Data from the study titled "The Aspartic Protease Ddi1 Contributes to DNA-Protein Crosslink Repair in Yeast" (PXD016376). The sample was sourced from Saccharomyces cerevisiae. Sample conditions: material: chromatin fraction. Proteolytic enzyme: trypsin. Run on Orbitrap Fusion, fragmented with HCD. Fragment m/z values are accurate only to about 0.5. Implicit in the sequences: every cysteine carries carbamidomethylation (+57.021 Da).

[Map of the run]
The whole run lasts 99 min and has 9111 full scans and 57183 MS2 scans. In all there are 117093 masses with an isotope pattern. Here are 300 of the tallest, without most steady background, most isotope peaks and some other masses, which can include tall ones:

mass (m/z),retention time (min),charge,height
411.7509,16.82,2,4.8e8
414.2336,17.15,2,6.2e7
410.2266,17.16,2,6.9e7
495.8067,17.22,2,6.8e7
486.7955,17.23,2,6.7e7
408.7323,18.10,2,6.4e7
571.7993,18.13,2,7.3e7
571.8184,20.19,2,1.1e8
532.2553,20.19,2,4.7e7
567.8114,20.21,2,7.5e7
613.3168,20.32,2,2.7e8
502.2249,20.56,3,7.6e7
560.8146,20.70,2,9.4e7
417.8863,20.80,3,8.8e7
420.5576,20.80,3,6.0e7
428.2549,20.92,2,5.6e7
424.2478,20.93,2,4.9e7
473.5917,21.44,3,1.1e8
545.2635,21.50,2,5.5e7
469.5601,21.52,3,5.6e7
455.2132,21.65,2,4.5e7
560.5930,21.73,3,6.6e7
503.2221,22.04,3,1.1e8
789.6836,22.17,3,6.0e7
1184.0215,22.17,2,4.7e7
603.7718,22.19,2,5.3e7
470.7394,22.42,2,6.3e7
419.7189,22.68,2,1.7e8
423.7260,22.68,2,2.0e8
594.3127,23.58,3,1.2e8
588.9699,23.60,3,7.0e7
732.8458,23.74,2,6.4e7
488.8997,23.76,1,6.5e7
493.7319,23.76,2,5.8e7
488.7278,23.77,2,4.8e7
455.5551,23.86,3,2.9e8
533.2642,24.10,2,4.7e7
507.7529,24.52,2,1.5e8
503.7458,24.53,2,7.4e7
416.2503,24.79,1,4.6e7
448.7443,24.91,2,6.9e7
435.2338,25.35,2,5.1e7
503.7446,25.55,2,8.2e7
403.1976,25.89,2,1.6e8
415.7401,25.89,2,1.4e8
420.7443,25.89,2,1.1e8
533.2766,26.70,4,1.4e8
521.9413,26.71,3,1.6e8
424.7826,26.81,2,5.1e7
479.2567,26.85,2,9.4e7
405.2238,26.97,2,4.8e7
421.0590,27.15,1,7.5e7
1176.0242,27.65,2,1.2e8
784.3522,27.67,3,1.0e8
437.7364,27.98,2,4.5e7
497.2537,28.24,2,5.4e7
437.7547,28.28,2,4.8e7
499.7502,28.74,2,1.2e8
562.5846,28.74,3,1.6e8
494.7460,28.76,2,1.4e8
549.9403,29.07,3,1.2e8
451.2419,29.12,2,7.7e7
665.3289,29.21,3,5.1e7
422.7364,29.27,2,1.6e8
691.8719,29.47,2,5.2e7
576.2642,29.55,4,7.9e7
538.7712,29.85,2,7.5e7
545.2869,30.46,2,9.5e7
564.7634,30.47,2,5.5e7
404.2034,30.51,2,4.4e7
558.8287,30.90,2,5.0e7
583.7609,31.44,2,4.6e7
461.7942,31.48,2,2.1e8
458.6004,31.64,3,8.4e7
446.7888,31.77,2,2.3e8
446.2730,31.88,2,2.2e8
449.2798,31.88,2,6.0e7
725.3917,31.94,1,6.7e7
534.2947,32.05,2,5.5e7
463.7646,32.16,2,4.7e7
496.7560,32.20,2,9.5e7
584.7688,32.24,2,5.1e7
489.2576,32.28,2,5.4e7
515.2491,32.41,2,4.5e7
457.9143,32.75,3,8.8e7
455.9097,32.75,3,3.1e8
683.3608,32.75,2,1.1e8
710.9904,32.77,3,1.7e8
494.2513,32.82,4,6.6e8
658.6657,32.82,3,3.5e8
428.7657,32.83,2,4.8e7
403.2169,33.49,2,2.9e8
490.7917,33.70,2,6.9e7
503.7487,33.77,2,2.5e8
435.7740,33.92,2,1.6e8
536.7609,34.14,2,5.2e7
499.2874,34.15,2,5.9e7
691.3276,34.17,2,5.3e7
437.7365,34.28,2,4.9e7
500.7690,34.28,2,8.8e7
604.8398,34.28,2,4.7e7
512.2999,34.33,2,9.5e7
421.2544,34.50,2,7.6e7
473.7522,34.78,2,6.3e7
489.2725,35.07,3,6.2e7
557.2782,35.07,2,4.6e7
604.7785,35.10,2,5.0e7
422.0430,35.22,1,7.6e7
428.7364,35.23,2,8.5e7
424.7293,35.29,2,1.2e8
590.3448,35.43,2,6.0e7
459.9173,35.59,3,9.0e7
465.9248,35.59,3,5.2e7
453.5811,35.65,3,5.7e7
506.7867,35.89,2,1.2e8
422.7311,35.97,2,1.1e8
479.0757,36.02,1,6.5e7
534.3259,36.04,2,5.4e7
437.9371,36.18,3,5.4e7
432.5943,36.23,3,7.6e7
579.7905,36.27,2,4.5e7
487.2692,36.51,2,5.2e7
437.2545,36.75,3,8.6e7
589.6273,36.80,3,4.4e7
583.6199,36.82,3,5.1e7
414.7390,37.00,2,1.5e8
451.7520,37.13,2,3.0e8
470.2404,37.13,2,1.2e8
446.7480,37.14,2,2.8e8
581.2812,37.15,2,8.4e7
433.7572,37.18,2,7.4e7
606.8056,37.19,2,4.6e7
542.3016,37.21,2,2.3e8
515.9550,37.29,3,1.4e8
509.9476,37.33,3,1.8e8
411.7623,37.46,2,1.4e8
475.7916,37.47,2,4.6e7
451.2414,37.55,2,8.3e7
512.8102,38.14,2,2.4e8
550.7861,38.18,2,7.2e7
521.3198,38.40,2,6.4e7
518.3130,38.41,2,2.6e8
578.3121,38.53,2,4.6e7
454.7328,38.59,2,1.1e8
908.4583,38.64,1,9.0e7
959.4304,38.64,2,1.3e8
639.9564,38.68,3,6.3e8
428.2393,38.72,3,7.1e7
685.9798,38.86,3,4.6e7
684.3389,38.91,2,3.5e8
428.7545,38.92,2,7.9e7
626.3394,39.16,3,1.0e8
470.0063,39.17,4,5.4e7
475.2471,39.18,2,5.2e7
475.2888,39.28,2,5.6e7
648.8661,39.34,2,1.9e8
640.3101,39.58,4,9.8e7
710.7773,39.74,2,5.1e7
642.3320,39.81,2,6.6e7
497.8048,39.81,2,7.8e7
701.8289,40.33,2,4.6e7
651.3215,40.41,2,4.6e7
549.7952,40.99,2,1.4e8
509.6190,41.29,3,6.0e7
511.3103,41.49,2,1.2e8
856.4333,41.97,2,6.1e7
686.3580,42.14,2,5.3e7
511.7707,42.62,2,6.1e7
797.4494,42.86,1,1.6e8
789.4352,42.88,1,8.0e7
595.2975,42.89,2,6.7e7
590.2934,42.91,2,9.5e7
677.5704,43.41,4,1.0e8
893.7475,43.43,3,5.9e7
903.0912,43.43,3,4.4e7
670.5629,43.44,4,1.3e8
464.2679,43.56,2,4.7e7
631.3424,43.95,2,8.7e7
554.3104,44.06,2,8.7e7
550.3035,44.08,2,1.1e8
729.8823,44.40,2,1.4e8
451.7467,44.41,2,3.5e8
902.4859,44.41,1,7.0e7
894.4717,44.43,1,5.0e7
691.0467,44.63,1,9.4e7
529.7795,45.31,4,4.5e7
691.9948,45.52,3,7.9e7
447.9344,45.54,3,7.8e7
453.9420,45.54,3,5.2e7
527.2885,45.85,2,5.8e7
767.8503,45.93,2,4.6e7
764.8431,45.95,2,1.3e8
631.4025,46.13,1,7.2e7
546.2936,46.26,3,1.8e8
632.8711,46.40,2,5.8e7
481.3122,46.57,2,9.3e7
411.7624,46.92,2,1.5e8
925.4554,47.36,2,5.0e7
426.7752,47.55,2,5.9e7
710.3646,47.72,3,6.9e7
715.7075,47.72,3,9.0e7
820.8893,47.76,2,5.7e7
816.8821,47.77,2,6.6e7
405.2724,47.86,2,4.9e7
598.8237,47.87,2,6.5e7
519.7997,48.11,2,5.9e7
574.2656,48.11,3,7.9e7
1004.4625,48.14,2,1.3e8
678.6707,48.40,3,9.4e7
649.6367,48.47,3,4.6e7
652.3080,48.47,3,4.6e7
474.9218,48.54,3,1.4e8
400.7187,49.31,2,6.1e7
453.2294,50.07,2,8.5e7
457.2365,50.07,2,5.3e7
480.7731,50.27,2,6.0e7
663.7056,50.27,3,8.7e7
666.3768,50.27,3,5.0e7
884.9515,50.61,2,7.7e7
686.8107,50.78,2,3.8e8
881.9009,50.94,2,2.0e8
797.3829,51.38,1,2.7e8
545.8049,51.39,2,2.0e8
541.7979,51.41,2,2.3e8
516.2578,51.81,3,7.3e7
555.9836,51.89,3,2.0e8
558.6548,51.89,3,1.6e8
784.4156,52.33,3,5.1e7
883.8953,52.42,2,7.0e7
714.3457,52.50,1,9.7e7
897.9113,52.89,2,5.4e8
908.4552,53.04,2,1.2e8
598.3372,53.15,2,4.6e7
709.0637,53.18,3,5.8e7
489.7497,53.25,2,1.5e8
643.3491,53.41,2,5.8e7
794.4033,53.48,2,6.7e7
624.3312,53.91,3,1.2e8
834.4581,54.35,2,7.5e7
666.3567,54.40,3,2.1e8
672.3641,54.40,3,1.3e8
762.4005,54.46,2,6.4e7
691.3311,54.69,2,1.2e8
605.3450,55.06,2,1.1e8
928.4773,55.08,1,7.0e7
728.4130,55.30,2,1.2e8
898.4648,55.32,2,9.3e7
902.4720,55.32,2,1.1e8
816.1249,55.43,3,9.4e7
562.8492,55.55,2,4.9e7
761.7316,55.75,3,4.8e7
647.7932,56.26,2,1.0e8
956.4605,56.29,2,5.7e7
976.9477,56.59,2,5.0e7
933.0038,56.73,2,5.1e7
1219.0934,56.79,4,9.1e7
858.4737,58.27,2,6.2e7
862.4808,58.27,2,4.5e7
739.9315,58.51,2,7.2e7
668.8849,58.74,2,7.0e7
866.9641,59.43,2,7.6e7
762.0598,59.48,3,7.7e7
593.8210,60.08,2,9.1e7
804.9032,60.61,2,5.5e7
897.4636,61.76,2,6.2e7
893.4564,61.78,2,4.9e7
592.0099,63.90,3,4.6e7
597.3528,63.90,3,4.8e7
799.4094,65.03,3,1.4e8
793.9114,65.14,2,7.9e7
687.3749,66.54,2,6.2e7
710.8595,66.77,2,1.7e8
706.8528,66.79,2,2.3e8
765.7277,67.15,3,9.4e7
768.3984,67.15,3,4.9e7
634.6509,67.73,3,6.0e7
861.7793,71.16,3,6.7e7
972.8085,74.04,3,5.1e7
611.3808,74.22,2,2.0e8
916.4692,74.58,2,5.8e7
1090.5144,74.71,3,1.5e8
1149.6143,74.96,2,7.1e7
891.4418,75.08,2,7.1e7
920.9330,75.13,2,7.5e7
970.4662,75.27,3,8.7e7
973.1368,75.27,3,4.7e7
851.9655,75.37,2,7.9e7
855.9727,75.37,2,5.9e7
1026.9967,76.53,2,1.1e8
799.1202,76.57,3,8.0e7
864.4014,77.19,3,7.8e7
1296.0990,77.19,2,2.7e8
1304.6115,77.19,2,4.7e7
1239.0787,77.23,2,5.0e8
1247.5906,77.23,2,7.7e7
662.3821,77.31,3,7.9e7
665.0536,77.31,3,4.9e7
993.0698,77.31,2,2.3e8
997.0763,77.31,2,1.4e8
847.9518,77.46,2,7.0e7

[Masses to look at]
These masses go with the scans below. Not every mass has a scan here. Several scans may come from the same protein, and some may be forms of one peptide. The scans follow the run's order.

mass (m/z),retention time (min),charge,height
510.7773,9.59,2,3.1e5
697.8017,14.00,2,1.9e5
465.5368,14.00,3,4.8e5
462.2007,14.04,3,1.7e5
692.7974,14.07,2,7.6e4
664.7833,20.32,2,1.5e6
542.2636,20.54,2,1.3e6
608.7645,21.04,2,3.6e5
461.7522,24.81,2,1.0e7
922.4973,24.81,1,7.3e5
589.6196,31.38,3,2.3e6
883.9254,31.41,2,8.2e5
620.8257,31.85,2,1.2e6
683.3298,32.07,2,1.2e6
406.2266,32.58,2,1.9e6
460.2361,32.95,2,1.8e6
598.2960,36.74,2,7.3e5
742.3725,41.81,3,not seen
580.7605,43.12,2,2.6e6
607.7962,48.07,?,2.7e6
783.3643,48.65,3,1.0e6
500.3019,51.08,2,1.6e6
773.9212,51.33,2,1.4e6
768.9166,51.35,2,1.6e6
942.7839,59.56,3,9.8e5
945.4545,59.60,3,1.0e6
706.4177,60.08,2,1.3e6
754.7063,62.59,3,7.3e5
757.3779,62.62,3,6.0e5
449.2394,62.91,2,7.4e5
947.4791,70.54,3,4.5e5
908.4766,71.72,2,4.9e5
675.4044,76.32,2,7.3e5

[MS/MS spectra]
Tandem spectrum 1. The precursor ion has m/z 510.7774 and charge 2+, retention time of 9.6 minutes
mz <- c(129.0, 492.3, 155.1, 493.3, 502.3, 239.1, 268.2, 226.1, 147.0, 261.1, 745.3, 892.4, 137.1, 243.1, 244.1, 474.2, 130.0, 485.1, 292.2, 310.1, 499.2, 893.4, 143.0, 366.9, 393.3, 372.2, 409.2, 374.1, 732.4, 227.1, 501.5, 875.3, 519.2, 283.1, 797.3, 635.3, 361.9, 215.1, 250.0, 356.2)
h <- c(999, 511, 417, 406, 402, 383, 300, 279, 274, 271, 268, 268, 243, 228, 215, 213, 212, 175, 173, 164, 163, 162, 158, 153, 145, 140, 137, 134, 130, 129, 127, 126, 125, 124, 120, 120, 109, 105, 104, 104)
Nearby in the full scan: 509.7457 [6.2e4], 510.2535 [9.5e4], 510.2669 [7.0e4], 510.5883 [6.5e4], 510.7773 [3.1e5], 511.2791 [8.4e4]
Assigned peaks:
y1 +K 147.0
y2 +N 261.1
y3 +I 374.1
y6 +NEQ 745.3
y7 +F 892.4
b4 519.2
y1-18 129.0
y2-18 243.1
y3-18 356.2
b3-18 372.2
a6 732.4
y7 M+1 893.4
Peptide call: KFNEQINK (99%)
Protein: Myosin-1 (MYO1, P08964)

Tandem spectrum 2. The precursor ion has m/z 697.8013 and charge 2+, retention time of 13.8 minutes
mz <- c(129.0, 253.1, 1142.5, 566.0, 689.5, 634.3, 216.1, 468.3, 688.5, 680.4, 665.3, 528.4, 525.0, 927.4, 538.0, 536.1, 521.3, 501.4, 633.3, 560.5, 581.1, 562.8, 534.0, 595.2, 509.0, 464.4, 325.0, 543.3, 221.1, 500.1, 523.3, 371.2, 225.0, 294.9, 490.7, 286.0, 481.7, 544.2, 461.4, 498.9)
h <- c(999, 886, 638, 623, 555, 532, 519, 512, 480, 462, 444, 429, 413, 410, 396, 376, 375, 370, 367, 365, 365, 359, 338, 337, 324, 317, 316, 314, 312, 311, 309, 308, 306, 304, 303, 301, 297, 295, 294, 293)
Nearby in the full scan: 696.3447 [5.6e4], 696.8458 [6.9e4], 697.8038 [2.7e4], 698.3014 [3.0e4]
Assigned peaks:
y9 927.4
y9(2+) 464.4
y11 +NT 1142.5
b2 +HD 253.1
a2 225.0
precursor-18(2+) 688.5
Peptide call: HDNTGGSYGGTYR[Label:13C(6)15N(4)] (25%) / another sequence or form (75%)
Protein: Cytochrome c peroxidase, mitochondrial (CCP1, P00431), if the peptide is right

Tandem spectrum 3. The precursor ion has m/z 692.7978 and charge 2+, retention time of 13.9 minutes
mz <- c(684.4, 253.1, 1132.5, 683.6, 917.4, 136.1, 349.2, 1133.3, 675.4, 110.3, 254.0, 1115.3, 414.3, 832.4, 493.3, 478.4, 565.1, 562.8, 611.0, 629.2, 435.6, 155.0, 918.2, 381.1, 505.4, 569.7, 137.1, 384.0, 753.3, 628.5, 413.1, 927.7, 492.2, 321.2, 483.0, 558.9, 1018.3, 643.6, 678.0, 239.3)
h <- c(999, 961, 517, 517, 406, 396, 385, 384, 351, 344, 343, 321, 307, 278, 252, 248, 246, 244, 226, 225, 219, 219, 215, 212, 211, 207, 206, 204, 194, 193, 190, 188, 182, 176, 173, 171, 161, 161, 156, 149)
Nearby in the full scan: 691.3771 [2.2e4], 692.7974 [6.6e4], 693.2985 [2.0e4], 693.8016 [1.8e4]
Assigned peaks:
y9 917.4
y10 +T 1018.3
y11 +N 1132.5
b2 +HD 253.1
b8 832.4
y2-17 321.2
b3-18 349.2
b6-17 565.1
precursor-18(2+) 683.6
Imm-Y 136.1
y11 M+1 1133.3
Peptide call: HDNTGGSYGGTYR (90%)
Protein: Cytochrome c peroxidase, mitochondrial (CCP1, P00431)

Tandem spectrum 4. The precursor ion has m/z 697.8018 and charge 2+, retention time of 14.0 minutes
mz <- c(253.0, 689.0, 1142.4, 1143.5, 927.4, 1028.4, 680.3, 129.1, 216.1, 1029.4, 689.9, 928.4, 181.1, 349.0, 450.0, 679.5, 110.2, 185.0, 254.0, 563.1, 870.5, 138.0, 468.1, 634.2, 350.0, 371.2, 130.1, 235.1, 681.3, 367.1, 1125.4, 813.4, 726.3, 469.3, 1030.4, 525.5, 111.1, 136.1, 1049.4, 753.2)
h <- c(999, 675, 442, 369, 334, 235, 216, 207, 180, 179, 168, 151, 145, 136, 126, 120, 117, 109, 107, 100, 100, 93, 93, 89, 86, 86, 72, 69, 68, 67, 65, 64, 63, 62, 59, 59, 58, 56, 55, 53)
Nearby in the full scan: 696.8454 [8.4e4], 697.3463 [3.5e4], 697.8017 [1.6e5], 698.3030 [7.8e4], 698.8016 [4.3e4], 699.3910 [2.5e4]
Relative to scan 3, the neutral mass is about 10.01 Da heavier. The peaks in common include scan 3's b2. Shifted by that mass: that scan's y9 to 927.4, y10 to 1028.4, y11 to 1142.4.
Assigned peaks:
y1 +R[Label:13C(6)15N(4)] 185.0
y6 726.3
y7 +S 813.4
y8 +G 870.5
y9 +G 927.4
y10 +T 1028.4
y11 +N 1142.4
b2 +HD 253.0
b3 +N 367.1
b4 +T 468.1
y11-17 1125.4
b2-18 235.1
b3-18 349.0
b4-18 450.0
precursor-18(2+) 689.0
Imm-Y 136.1
y9 M+1 928.4
y10 M+1 1029.4
y11 M+1 1143.5
Peptide call: HDNTGGSYGGTYR[Label:13C(6)15N(4)] (99%)
Protein: Cytochrome c peroxidase, mitochondrial (CCP1, P00431)

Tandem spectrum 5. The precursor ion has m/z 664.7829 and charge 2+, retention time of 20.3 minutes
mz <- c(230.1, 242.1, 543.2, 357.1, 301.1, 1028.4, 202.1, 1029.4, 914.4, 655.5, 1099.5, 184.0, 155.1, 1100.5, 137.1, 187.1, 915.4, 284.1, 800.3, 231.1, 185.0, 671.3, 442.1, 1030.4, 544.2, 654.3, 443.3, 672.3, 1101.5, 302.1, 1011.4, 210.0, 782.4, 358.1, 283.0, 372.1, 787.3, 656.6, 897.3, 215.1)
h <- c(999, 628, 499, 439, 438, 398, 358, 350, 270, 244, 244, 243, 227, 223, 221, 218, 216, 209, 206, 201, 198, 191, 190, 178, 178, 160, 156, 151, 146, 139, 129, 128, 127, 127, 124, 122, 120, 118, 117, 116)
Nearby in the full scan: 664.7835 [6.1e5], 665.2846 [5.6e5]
Assigned peaks:
y1 +K[Label:13C(6)15N(2)] 155.1
y2 +S 242.1
y3 +D 357.1
y4 +W 543.2
y5 +Q 671.3
y6 +E 800.3
y7 +N 914.4
y8 +N 1028.4
y9 +A 1099.5
b2 +ND 230.1
b3 +A 301.1
y1-18 137.1
y5-17 654.3
y6-18 782.4
y7-17 897.3
y8-17 1011.4
b3-18 283.0
b3-17 284.1
a2 202.1
precursor-18(2+) 655.5
y3 M+1 358.1
y4 M+1 544.2
Peptide call: NDANNEQWDSK[Label:13C(6)15N(2)] (99%)
Protein: Cytochrome c peroxidase, mitochondrial (CCP1, P00431)

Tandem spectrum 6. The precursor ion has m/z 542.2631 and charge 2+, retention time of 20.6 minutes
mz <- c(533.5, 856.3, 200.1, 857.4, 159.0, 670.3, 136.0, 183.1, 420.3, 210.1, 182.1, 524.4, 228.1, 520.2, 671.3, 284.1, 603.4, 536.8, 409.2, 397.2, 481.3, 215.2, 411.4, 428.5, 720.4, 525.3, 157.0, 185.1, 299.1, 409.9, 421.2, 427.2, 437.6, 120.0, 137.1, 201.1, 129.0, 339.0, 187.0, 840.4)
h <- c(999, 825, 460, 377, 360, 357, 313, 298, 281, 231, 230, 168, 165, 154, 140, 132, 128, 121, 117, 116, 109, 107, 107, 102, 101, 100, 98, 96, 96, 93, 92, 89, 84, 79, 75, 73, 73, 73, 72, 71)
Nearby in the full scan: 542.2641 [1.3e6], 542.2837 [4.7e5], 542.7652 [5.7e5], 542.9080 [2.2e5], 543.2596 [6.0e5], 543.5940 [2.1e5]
Assigned peaks:
y1 +R[Label:13C(6)15N(4)] 185.1
y2 +N 299.1
y3 +Q 427.2
y5 +EN 670.3
y6 +W 856.3
b2 +QV 228.1
y3-18 409.2
b2-18 210.1
b3-17 397.2
a2 200.1
precursor-18(2+) 533.5
Imm-W 159.0
y5 M+1 671.3
y6 M+1 857.4
Peptide call: QVWENQNR[Label:13C(6)15N(4)] (99%)
Protein: TATA-box-binding protein (SPT15, P13393)

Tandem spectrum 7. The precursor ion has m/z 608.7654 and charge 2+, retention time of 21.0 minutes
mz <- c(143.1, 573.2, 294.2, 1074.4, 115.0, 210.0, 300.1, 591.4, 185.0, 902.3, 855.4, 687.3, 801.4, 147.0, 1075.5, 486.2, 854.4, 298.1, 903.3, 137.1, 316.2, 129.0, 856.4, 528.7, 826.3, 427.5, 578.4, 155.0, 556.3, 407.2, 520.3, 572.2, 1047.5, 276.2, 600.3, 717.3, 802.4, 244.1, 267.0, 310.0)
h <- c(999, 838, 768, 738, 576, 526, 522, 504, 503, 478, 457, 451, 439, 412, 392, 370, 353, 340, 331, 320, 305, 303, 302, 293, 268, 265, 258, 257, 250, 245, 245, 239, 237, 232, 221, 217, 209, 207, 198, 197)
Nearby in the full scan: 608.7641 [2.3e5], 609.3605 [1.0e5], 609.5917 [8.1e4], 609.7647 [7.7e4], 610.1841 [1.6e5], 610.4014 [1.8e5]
Assigned peaks:
y1 +R[Label:13C(6)15N(4)] 185.0
y2 +D 300.1
y3 +W 486.2
y4 +S 573.2
y5 +N 687.3
y6 +N 801.4
y7 +T 902.3
y9 +GD 1074.4
b2 +AA 143.1
y9-18(2+) 528.7
a2 115.0
y6 M+1 802.4
y7 M+1 903.3
y9 M+1 1075.5
Peptide call: AAGDTNNSWDR[Label:13C(6)15N(4)] (99%)
Protein: Hydroxyacylglutathione hydrolase, cytoplasmic isozyme (GLO2, Q05584)

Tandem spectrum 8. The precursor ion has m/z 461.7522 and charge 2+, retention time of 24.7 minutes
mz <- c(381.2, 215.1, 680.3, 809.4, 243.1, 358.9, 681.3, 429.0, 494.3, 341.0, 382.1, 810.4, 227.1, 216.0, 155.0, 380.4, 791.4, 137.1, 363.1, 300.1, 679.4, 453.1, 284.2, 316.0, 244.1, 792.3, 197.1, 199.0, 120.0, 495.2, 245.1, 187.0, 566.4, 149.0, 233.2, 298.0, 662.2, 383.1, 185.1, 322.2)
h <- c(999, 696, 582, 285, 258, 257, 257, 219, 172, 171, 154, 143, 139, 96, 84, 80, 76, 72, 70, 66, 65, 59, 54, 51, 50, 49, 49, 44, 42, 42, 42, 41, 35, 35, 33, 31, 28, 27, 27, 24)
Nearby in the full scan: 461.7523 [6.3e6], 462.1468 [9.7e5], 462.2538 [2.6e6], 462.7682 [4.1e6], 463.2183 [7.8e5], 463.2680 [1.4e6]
Assigned peaks:
y1 +K[Label:13C(6)15N(2)] 155.0
y2 +E 284.2
y3 +P 381.2
y4 +I 494.3
y6 +GE 680.3
y6(2+) 341.0
y7 +E 809.4
b2 +LE 243.1
b3 +G 300.1
b4 +E 429.0
y1-18 137.1
y3-18 363.1
y7-18 791.4
a2 215.1
y3 M+1 382.1
y4 M+1 495.2
y6 M+1 681.3
y7 M+1 810.4
Peptide call: LEGEIPEK[Label:13C(6)15N(2)] (99%)
Protein: Glycerol-1-phosphate phosphohydrolase 1 (GPP1, P41277)

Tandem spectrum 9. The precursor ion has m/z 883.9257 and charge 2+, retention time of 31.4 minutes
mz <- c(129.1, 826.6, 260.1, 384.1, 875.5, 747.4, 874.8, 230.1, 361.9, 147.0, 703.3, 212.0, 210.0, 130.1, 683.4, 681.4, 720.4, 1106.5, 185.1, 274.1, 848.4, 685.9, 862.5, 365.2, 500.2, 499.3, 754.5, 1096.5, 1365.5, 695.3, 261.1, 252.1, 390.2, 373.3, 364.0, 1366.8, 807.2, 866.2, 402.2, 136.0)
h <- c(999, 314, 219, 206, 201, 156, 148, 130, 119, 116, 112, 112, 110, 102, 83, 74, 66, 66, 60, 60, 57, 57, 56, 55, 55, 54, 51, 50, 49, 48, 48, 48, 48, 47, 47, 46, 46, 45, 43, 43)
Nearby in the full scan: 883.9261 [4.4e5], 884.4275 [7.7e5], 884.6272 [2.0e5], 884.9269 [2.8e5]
Assigned peaks:
y1 +K 147.0
y2 +I 260.1
y6 720.4
y7 +Q 848.4
y9 +TF 1096.5
y12 +PAT 1365.5
y12(2+) 683.4
y13(2+) +K 747.4
y15(2+) +GT 826.6
b3 +DGT 274.1
b4 +K 402.2
b5 +P 499.3
y1-18 129.1
y6-17 703.3
b4-18 384.1
a11 1106.5
precursor-18(2+) 874.8
Peptide call: DGTKPATTFQSEEDIK (99%)
Protein: TATA-box-binding protein (SPT15, P13393)

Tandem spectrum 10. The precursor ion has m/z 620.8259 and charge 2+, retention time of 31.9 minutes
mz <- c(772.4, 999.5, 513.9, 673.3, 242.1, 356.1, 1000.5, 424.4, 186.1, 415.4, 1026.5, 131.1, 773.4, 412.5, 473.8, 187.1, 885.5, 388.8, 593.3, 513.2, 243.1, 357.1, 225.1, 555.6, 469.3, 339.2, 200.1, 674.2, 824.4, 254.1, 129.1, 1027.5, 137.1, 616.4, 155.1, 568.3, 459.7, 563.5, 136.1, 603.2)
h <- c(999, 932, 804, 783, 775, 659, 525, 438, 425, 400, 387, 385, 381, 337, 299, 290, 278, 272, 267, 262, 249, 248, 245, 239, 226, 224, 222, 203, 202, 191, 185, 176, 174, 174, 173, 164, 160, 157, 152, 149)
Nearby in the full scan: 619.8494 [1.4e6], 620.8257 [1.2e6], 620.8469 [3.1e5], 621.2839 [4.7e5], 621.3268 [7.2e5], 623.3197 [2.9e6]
Assigned peaks:
y1 +K[Label:13C(6)15N(2)] 155.1
y2 +V 254.1
y6 673.3
y7 +V 772.4
y8 +I 885.5
y9 +N 999.5
b2 +IQ 242.1
b3 +N 356.1
b4 +I 469.3
b5 +V 568.3
y1-18 137.1
b2-17 225.1
b3-17 339.2
y6 M+1 674.2
y7 M+1 773.4
y9 M+1 1000.5
Peptide call: IQNIVGSCDVK[Label:13C(6)15N(2)] (99%)
Protein: TATA-box-binding protein (SPT15, P13393)

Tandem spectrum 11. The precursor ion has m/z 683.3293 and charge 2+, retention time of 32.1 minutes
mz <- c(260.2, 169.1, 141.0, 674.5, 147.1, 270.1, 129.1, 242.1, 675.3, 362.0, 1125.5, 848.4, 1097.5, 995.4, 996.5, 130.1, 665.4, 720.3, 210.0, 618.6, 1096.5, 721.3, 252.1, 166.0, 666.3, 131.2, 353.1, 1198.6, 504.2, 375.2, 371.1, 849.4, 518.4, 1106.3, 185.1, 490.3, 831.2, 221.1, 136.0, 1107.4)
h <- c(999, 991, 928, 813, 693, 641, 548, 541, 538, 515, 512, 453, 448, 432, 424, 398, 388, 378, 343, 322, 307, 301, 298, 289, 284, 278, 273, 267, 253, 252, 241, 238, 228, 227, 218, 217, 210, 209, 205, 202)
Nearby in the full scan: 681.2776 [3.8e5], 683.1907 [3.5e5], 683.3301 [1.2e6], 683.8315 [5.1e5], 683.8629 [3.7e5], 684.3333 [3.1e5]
Against scan 9, this peptide measures about 401.19 Da lighter. Recurring here: that scan's y1, y2, y6, y7 and y9.
Assigned peaks:
y1 +K 147.1
y2 +I 260.2
y3 +D 375.2
y4 +E 504.2
y6 +SE 720.3
y7 +Q 848.4
y8 +F 995.4
y9 +T 1096.5
b2 +PA 169.1
b3 +T 270.1
b4 +T 371.1
b5 +F 518.4
b10 1106.3
y1-18 129.1
y7-17 831.2
b3-18 252.1
b4-18 353.1
a2 141.0
a3 242.1
a5 490.3
precursor-18(2+) 674.5
y7 M+1 849.4
b10 M+1 1107.4
Peptide call: PATTFQSEEDIK (99%)
Protein: TATA-box-binding protein (SPT15, P13393)

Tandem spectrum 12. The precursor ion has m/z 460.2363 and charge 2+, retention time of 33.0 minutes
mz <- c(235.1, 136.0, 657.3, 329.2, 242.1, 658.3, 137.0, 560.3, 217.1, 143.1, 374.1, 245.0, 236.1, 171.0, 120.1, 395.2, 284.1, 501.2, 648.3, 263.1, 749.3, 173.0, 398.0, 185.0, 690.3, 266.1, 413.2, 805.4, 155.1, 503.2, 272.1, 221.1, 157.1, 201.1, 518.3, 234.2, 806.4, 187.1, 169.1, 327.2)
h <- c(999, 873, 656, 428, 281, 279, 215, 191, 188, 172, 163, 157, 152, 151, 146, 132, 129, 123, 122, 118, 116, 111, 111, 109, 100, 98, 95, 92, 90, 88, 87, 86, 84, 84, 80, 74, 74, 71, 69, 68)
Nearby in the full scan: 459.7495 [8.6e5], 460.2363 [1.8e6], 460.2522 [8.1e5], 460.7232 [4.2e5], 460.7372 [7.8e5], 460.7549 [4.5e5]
Assigned peaks:
y1 +K[Label:13C(6)15N(2)] 155.1
y2 +E 284.1
y3 +E 413.2
y4 +F 560.3
y5 +P 657.3
y5(2+) 329.2
b2 +YV 263.1
y2-18 266.1
y3-18 395.2
b2-18 245.0
a2 235.1
Imm-F 120.1
y5 M+1 658.3
Peptide call: YVPFEEK[Label:13C(6)15N(2)] (99%)
Protein: NADPH-dependent aldose reductase GRE3 (GRE3, P38715)

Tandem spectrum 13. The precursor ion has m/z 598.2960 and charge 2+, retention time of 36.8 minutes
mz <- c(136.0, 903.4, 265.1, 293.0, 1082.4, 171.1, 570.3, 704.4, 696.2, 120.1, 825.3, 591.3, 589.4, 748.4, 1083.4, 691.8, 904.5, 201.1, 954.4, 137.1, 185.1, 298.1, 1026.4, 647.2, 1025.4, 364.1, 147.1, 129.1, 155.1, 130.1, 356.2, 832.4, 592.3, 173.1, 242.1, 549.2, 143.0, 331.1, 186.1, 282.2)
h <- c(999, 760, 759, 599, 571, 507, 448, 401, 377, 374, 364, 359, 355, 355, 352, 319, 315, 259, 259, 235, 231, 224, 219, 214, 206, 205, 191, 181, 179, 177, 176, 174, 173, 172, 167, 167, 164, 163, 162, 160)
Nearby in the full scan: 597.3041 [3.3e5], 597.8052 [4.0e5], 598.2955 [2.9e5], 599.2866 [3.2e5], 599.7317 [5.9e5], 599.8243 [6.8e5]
Assigned peaks:
y1 +K 147.1
y5 591.3
y6 +I 704.4
y7 +Q 832.4
y8 +A 903.4
b2 +YE 293.0
b3 +A 364.1
y1-18 129.1
a2 265.1
precursor-18(2+) 589.4
y5 M+1 592.3
y8 M+1 904.5
Peptide call: YEAQISDLEK (99%)
Protein: Myosin-1 (MYO1, P08964)

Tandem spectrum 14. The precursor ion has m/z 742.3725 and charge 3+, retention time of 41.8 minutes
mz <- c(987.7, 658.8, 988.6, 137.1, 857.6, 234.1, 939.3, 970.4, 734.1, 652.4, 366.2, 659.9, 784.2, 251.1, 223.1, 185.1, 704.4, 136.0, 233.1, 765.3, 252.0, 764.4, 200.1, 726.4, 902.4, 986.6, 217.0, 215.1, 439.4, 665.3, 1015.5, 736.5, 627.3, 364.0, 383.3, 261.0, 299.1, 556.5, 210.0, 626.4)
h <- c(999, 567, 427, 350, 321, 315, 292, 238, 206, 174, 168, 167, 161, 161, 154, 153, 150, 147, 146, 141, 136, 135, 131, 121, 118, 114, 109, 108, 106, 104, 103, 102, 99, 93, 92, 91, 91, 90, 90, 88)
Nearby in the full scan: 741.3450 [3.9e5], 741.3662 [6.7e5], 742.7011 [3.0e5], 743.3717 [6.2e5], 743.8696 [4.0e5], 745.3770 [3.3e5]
Assigned peaks:
y1 +R[Label:13C(6)15N(4)] 185.1
y5 652.4
y6 +I 765.3
y6(2+) 383.3
y7 +H 902.4
y8 +I 1015.5
y12(2+) 726.4
y13(2+) +D 784.2
y14(2+) +F 857.6
y15(2+) +Y 939.3
y16(2+) +P 987.7
y16(3+) 658.8
b9(2+) 556.5
b2-18 234.1
y10(2+) or y15(3+) 626.4
precursor-18(3+) 736.5
Imm-Y 136.0
Peptide call: DK[Label:13C(6)15N(2)]PYFDAEHVIHISHGWR[Label:13C(6)15N(4)] (99%)
Protein: Glycerol-1-phosphate phosphohydrolase 1 (GPP1, P41277)

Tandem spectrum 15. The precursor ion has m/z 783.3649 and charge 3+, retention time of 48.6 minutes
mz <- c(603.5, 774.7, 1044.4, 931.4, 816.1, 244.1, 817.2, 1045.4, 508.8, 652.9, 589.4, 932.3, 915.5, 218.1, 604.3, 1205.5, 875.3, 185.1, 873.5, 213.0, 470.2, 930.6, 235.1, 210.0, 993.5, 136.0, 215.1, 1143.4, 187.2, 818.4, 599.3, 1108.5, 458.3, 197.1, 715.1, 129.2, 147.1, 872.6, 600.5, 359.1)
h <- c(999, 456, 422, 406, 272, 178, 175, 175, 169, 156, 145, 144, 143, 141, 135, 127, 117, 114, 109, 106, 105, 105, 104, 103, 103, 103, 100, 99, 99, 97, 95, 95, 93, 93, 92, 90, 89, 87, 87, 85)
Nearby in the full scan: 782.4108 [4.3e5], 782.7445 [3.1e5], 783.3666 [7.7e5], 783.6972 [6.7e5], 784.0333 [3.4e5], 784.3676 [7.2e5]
Assigned peaks:
y1 +K 147.1
y2 +A 218.1
y8 993.5
y9 +D 1108.5
y10 +P 1205.5
y10(2+) 603.5
y11(2+) +V 652.9
b9 931.4
b10 +I 1044.4
b11 +V 1143.4
y5-18 589.4
y16-18(2+) 872.6
b9 M+1 932.3
b10 M+1 1045.4
Peptide call: IDDKDDDGGIVPDEQEEFIAK (90%)
Protein: 25S rRNA (cytosine(2278)-C(5))-methyltransferase (RCM1, P53972)

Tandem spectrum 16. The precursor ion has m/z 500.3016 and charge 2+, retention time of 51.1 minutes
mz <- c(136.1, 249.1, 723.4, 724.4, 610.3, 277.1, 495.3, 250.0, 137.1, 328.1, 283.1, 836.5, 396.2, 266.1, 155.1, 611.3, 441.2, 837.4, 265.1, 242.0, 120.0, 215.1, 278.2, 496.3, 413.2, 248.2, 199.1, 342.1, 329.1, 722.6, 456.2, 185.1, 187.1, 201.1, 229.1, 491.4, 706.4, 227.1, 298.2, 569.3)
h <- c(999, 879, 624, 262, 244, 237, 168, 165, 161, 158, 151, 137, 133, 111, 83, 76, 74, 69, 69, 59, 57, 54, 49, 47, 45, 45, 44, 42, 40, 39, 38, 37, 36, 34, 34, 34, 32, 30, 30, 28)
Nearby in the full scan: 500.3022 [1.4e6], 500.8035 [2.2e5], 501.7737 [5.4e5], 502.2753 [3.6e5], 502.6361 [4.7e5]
Assigned peaks:
y1 +K[Label:13C(6)15N(2)] 155.1
y2 +Q 283.1
y3 +L 396.2
y4 +V 495.3
y4(2+) 248.2
y5 +D 610.3
y6 +I 723.4
y7 +L 836.5
b2 +YL 277.1
y2-18 265.1
y2-17 266.1
y6-17 706.4
a2 249.1
precursor-18(2+) 491.4
y4 M+1 496.3
y5 M+1 611.3
y6 M+1 724.4
y7 M+1 837.4
Peptide call: YLIDVLQK[Label:13C(6)15N(2)] (99%)
Protein: Methylthioribose-1-phosphate isomerase (MRI1, Q06489)

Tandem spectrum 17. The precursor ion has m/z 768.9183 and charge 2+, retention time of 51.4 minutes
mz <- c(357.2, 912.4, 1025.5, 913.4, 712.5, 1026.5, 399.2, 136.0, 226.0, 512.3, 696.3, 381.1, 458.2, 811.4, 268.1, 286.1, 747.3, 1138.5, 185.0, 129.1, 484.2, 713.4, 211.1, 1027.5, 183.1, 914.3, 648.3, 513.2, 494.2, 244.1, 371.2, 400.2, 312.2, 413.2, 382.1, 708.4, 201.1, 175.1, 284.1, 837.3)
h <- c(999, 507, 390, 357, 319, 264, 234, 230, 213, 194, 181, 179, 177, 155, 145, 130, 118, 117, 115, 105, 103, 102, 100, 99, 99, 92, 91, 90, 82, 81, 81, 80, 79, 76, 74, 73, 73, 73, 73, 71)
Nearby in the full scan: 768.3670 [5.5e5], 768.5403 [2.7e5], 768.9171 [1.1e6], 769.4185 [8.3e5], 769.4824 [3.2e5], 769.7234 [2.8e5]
Assigned peaks:
y1 +R 175.1
y6 696.3
y7 +D 811.4
y8 +T 912.4
y9 +I 1025.5
y10 +L 1138.5
y13(2+) +PST 712.5
b2 +IP 211.1
b4 +ST 399.2
b5 +L 512.3
b4-18 381.1
b5-18 494.2
b7-18 708.4
a2 183.1
a4 371.2
a5 484.2
Imm-Y 136.0
b4 M+1 400.2
y8 M+1 913.4
y9 M+1 1026.5
Peptide call: IPSTLITDSSIAYR (99%)
Protein: Methylthioribose-1-phosphate isomerase (MRI1, Q06489)

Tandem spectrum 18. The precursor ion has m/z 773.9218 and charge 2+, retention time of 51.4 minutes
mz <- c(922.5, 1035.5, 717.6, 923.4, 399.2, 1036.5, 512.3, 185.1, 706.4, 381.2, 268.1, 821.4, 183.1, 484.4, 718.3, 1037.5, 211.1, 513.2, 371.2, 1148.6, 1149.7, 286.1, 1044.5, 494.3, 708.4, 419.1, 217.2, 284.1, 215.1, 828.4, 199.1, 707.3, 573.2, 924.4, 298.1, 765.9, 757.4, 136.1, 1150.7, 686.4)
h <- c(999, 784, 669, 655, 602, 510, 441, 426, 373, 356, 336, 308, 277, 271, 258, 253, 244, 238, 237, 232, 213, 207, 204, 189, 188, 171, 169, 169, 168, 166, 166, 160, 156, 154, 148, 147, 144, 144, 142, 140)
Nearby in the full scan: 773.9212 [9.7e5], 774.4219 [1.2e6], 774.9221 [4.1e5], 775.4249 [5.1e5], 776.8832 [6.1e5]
Against scan 17, this peptide measures about 10.01 Da heavier. Recurring here: that scan's b2, b4 and b5. Moved by the same mass: that scan's y1 to 185.1, y6 to 706.4, y7 to 821.4, y8 to 922.5, y9 to 1035.5.
Assigned peaks:
y1 +R[Label:13C(6)15N(4)] 185.1
y3 +AY 419.1
y6 +SSI 706.4
y7 +D 821.4
y8 +T 922.5
y9 +I 1035.5
y10 +L 1148.6
y13(2+) +PST 717.6
b2 +IP 211.1
b3 +S 298.1
b4 +T 399.2
b5 +L 512.3
b4-18 381.2
b5-18 494.3
b7-18 708.4
a2 183.1
a4 371.2
precursor-17(2+) 765.9
Imm-Y 136.1
y6 M+1 707.3
y8 M+1 923.4
y9 M+1 1036.5
y10 M+1 1149.7
Peptide call: IPSTLITDSSIAYR[Label:13C(6)15N(4)] (99%)
Protein: Methylthioribose-1-phosphate isomerase (MRI1, Q06489)

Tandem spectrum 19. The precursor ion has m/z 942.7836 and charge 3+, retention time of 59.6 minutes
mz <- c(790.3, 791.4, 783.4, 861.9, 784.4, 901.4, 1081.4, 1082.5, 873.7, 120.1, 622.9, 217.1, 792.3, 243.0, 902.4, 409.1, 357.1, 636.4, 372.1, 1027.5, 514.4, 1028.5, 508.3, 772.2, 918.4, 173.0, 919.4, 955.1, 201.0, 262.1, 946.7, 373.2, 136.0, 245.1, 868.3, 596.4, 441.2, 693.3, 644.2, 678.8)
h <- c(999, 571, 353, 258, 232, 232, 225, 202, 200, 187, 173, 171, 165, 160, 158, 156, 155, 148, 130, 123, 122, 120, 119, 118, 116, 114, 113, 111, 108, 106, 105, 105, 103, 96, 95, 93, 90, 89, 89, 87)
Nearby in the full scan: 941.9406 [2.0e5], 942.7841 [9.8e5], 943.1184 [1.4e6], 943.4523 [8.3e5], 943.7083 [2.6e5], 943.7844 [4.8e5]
Assigned peaks:
y2 +DK 262.1
y6 693.3
y7 +P 790.3
y8 +Q 918.4
y9 +Y 1081.4
b2 +LS 201.0
b4 +HA 409.1
b5 +V 508.3
b6 +Q 636.4
b9 +FPF 1027.5
b9(2+) 514.4
b15(2+) 873.7
b16(2+) +Y 955.1
y7-18 772.2
y8-17 901.4
b12-18(2+) 678.8
b7 or y13(2+) 783.4
Imm-F 120.1
Imm-Y 136.0
y7 M+1 791.4
y8-17 M+1 902.4
Peptide call: LSHAVQFPFFSIENQYQPSSQEDK (90%)
Protein: Phosphatidylinositol 4,5-bisphosphate-binding protein SLM1 (SLM1, P40485)

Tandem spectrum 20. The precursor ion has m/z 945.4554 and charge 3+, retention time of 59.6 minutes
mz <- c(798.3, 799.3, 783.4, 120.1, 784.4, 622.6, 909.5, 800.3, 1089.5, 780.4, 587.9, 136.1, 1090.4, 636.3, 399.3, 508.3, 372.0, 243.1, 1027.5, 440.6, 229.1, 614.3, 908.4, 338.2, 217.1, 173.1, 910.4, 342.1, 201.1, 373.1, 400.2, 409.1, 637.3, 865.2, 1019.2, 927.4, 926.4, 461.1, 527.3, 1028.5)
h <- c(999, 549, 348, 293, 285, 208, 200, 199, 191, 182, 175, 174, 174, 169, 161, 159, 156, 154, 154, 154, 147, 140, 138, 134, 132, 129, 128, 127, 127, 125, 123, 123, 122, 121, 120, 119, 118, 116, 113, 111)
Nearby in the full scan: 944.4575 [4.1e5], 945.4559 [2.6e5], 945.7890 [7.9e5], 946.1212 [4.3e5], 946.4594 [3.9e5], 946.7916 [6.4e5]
Compared with scan 19, this peptide measures about 8.02 Da heavier. The peaks in common include scan 19's b2, b4, b5, b6 and b9. Shifted by that mass: that scan's y7 to 798.3, y8 to 926.4, y9 to 1089.5.
Assigned peaks:
y3 +EDK[Label:13C(6)15N(2)] 399.3
y4 +Q 527.3
y5 +S 614.3
y7 +PS 798.3
y8 +Q 926.4
y9 +Y 1089.5
b2 +LS 201.1
b3 +H 338.2
b4 +A 409.1
b5 +V 508.3
b6 +Q 636.3
b7 +F 783.4
b9 +PF 1027.5
b10(2+) +F 587.9
b17(2+) 1019.2
y7-18 780.4
y8-18 908.4
y8-17 909.5
a2 173.1
Imm-F 120.1
Imm-Y 136.1
y7 M+1 799.3
y8-17 M+1 910.4
b9 M+1 1028.5
Peptide call: LSHAVQFPFFSIENQYQPSSQEDK[Label:13C(6)15N(2)] (99%)
Protein: Phosphatidylinositol 4,5-bisphosphate-binding protein SLM1 (SLM1, P40485)

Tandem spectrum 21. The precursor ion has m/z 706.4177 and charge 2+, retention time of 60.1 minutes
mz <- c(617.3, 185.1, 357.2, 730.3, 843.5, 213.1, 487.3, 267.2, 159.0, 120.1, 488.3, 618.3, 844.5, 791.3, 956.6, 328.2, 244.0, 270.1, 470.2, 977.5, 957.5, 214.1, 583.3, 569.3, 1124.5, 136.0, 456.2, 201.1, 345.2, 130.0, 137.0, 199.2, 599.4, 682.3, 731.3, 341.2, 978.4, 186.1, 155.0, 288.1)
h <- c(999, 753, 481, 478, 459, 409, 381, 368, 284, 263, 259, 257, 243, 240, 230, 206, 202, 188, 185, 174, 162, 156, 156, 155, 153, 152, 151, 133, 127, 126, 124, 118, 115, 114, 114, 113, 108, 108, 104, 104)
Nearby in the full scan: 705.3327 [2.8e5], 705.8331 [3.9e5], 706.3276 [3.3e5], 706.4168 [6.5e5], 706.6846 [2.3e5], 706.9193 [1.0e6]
Assigned peaks:
y1 +K[Label:13C(6)15N(2)] 155.0
y3 +TT 357.2
y5 +PY 617.3
y6 +L 730.3
y7 +L 843.5
y8 +L 956.6
b2 +VL 213.1
b3 +D 328.2
b4 +Q 456.2
b5 +L 569.3
b6 +L 682.3
a2 185.1
Imm-Y 136.0
y5 M+1 618.3
y6 M+1 731.3
y7 M+1 844.5
y8 M+1 957.5
Peptide call: VLDQLLLPYTTK[Label:13C(6)15N(2)] (99%)
Protein: Methylthioribose-1-phosphate isomerase (MRI1, Q06489)

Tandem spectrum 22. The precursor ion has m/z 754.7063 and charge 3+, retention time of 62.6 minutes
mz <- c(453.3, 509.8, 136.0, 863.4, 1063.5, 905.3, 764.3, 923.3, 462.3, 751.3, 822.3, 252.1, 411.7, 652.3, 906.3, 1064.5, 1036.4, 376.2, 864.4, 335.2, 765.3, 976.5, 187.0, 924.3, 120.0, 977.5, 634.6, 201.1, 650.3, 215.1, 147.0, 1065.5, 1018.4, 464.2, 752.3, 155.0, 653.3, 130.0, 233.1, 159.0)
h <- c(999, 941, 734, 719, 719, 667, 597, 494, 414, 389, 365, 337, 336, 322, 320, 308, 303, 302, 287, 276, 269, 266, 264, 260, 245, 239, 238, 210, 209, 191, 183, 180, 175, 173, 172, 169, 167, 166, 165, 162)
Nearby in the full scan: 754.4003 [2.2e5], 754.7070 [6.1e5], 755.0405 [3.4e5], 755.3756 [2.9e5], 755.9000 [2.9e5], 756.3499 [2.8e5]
Assigned peaks:
y1 +K 147.0
y3 +ST 335.2
y4 +E 464.2
y5 +W 650.3
y6 +N 764.3
y7 +V 863.4
y8 +L 976.5
y9 +S 1063.5
b2 +HN 252.1
b6 652.3
b7 +V 751.3
b7(2+) 376.2
b8 +A 822.3
b8(2+) 411.7
b9 +T 923.3
b9(2+) 462.3
b10 +L 1036.4
y1-17 130.0
b10-18 1018.4
b10-18(2+) 509.8
Imm-Y 136.0
Imm-W 159.0
b6 M+1 653.3
b7 M+1 752.3
y6 M+1 765.3
y7 M+1 864.4
b9 M+1 924.3
y9 M+1 1064.5
Peptide call: HNPTSDVATLYSLVNWESTK (99%)
Protein: Methylthioribose-1-phosphate isomerase (MRI1, Q06489)

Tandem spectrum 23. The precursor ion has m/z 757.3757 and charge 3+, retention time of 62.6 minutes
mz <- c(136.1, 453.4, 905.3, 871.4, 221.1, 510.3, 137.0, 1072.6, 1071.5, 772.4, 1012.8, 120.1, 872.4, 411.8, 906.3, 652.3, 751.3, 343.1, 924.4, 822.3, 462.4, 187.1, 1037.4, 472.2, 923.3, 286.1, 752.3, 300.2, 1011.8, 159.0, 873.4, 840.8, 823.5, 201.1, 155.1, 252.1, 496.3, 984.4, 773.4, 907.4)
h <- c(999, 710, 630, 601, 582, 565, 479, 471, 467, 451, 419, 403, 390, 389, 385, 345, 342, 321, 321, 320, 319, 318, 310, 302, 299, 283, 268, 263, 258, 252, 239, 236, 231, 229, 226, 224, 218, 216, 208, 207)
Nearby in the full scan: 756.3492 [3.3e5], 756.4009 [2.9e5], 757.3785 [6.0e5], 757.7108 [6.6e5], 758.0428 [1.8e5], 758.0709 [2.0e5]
Compared with scan 22, this peptide measures about 8.01 Da heavier. Recurring here: scan 22's b2, b6, b7, b8, b8(2+), b9 and b9(2+). Shifted by that mass: scan 22's y1 to 155.1, y3 to 343.1, y4 to 472.2, y6 to 772.4, y7 to 871.4.
Assigned peaks:
y1 +K[Label:13C(6)15N(2)] 155.1
y3 +ST 343.1
y4 +E 472.2
y6 +NW 772.4
y7 +V 871.4
y8 +L 984.4
y9 +S 1071.5
b2 +HN 252.1
b6 652.3
b7 +V 751.3
b8 +A 822.3
b8(2+) 411.8
b9 +T 923.3
b9(2+) 462.4
Imm-Y 136.1
Imm-W 159.0
y6 M+1 773.4
y7 M+1 872.4
Peptide call: HNPTSDVATLYSLVNWESTK[Label:13C(6)15N(2)] (99%)
Protein: Methylthioribose-1-phosphate isomerase (MRI1, Q06489)

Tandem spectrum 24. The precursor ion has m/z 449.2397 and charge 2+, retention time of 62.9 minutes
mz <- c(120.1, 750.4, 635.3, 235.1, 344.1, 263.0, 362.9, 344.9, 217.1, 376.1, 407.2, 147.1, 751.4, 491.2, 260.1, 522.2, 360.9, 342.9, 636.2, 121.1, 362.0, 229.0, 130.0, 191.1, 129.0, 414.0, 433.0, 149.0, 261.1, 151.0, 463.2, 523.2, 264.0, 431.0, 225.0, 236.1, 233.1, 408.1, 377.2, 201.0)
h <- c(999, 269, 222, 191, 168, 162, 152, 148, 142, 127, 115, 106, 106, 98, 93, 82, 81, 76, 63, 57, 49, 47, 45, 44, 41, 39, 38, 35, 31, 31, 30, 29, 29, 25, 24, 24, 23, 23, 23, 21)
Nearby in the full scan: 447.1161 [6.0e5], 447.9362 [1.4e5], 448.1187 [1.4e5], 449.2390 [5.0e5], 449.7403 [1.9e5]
Assigned peaks:
y1 +K 147.1
y2 +L 260.1
y3 +F 407.2
y4 +D 522.2
y5 +L 635.3
y6 +D 750.4
b2 +FD 263.0
b3 +L 376.1
b4 +D 491.2
y1-18 129.0
y1-17 130.0
a2 235.1
a4 463.2
b3 M+1 377.2
y3 M+1 408.1
y4 M+1 523.2
y5 M+1 636.2
Peptide call: FDLDFLK (99%)
Protein: Glycerol-1-phosphate phosphohydrolase 1 (GPP1, P41277) (or a close relative)

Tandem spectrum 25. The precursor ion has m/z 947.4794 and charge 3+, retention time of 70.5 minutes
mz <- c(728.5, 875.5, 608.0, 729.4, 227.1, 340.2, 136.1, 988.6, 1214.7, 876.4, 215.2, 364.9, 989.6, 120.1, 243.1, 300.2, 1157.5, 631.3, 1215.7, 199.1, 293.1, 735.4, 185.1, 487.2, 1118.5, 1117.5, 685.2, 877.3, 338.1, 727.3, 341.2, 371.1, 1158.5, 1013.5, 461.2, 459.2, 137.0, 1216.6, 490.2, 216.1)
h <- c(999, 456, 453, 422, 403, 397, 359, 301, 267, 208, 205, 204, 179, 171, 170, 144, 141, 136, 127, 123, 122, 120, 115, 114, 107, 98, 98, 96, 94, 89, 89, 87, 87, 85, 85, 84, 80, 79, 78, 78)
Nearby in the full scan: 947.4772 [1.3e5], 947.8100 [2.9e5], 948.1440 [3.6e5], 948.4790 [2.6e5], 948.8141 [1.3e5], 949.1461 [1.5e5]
Assigned peaks:
y1 +R[Label:13C(6)15N(4)] 185.1
y3 +IY 461.2
y6 +PGL 728.5
y6(2+) 364.9
y7 +F 875.5
y8 +L 988.6
y9 +E 1117.5
y10 +P 1214.7
y10(2+) 608.0
b2 +LE 243.1
b3 +G 300.2
b10 1013.5
a2 215.2
b6 or y5 631.3
Imm-F 120.1
Imm-Y 136.1
y6 M+1 729.4
y7 M+1 876.4
y8 M+1 989.6
y10 M+1 1215.7
Peptide call: LEGLAFSHGTFSSYEPELFPGLIYR[Label:13C(6)15N(4)] (90%)
Protein: TATA-box-binding protein (SPT15, P13393)

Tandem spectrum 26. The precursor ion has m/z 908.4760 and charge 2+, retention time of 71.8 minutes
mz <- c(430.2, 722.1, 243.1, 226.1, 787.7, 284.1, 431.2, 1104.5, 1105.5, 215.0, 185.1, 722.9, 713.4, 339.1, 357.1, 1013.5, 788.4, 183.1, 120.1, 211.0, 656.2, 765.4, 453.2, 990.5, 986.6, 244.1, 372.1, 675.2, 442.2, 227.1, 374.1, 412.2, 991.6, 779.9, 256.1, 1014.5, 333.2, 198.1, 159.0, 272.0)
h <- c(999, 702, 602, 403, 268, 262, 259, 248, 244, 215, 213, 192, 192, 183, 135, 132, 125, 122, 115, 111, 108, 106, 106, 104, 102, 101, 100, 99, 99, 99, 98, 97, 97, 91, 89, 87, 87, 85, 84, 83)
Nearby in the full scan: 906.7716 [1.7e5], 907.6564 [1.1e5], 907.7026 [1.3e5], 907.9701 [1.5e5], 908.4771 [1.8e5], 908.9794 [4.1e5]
Assigned peaks:
y2 +WK 333.2
y3 +P 430.2
y9 990.5
y10 +N 1104.5
y13(2+) +PQI 722.1
y14(2+) +M 787.7
b2 +LE 243.1
b3 +M 374.1
y3-18 412.2
b4-18 453.2
a2 215.0
Imm-F 120.1
Imm-W 159.0
y3 M+1 431.2
Peptide call: LEMPQINSGIFGVPWK (90%)
Protein: ADP-ribose 1''-phosphate phosphatase (POA1, P38218)

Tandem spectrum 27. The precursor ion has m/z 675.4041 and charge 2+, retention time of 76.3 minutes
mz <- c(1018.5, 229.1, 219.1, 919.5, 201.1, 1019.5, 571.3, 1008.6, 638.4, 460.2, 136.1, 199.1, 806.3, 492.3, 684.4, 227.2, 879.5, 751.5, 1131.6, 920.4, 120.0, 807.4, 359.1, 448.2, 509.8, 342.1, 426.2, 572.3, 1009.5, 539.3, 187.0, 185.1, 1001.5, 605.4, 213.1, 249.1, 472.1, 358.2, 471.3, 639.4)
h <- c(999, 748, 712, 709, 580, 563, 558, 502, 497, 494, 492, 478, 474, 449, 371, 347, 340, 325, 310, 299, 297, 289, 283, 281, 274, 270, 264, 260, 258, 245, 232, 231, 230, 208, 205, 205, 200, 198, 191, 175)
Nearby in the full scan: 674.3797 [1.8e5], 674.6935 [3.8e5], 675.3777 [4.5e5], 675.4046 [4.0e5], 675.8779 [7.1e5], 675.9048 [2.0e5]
Assigned peaks:
y1 +R[Label:13C(6)15N(4)] 185.1
y3 +QL 426.2
y4 +L 539.3
y5 +V 638.4
y6 +I 751.5
y7 +Q 879.5
y8 +E 1008.6
b2 +DL 229.1
b3 +I 342.1
b4 +E 471.3
a2 201.1
y5 M+1 639.4
y8 M+1 1009.5
Peptide call: DLIEQIVLQLR[Label:13C(6)15N(4)] (99%)
Protein: Tyrosine-protein phosphatase 1 (PTP1, P25044)

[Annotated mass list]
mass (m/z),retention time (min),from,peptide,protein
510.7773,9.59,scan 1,KFNEQINK,MYO1
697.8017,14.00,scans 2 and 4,HDNTGGSYGGTYR[Label:13C(6)15N(4)],CCP1
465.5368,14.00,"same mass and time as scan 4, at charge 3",HDNTGGSYGGTYR[Label:13C(6)15N(4)],CCP1
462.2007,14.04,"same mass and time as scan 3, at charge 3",HDNTGGSYGGTYR,CCP1
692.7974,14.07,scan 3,HDNTGGSYGGTYR,CCP1
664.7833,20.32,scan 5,NDANNEQWDSK[Label:13C(6)15N(2)],CCP1
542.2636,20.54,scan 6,QVWENQNR[Label:13C(6)15N(4)],SPT15
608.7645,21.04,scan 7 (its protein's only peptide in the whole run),AAGDTNNSWDR[Label:13C(6)15N(4)],GLO2 (rests on one peptide)
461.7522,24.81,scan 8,LEGEIPEK[Label:13C(6)15N(2)],GPP1
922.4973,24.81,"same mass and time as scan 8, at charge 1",LEGEIPEK[Label:13C(6)15N(2)],GPP1
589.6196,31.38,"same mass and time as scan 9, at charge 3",DGTKPATTFQSEEDIK,SPT15
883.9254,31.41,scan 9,DGTKPATTFQSEEDIK,SPT15
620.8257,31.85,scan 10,IQNIVGSCDVK[Label:13C(6)15N(2)],SPT15
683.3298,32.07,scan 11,PATTFQSEEDIK,SPT15
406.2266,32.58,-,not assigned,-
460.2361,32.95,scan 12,YVPFEEK[Label:13C(6)15N(2)],GRE3
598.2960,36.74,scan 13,YEAQISDLEK,MYO1
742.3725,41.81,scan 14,DK[Label:13C(6)15N(2)]PYFDAEHVIHISHGWR[Label:13C(6)15N(4)],GPP1
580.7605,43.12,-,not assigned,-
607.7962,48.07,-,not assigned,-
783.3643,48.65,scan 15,IDDKDDDGGIVPDEQEEFIAK,RCM1
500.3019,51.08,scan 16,YLIDVLQK[Label:13C(6)15N(2)],MRI1
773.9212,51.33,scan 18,IPSTLITDSSIAYR[Label:13C(6)15N(4)],MRI1
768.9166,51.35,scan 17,IPSTLITDSSIAYR,MRI1
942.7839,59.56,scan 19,LSHAVQFPFFSIENQYQPSSQEDK,SLM1
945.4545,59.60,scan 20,LSHAVQFPFFSIENQYQPSSQEDK[Label:13C(6)15N(2)],SLM1
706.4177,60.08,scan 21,VLDQLLLPYTTK[Label:13C(6)15N(2)],MRI1
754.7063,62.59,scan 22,HNPTSDVATLYSLVNWESTK,MRI1
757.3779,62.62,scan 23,HNPTSDVATLYSLVNWESTK[Label:13C(6)15N(2)],MRI1
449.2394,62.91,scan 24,FDLDFLK,GPP1 (or a close relative)
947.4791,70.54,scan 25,LEGLAFSHGTFSSYEPELFPGLIYR[Label:13C(6)15N(4)],SPT15
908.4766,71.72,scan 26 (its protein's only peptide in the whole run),LEMPQINSGIFGVPWK,POA1 (rests on one peptide)
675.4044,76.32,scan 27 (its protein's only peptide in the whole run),DLIEQIVLQLR[Label:13C(6)15N(4)],PTP1 (rests on one peptide)

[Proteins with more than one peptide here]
- Scans 1 and 13: 2 peptides of Myosin-1 (MYO1, P08964). These scans cover residues 865-872 and 1861-1870 of its 1928 residues.
- Scans 3, 4 and 5: 2 peptides of Cytochrome c peroxidase, mitochondrial (CCP1, P00431). These scans cover residues 127-139 and 283-293 of its 361 residues. Scan 2 may belong here too.
- Scans 6, 9, 10, 11 and 25: 5 peptides of TATA-box-binding protein (SPT15, P13393). These scans cover residues 24-47, 157-167 and 172-196 of its 240 residues.
- Scans 8, 14 and 24: 3 peptides of Glycerol-1-phosphate phosphohydrolase 1 (GPP1, P41277). These scans cover residues 40-57, 78-85 and 201-207 of its 250 residues. 1 of the peptides could also come from a close relative.
- Scans 16, 17, 18, 21, 22 and 23: 4 peptides of Methylthioribose-1-phosphate isomerase (MRI1, Q06489). These scans cover residues 20-31, 73-92, 161-168 and 251-264 of its 411 residues.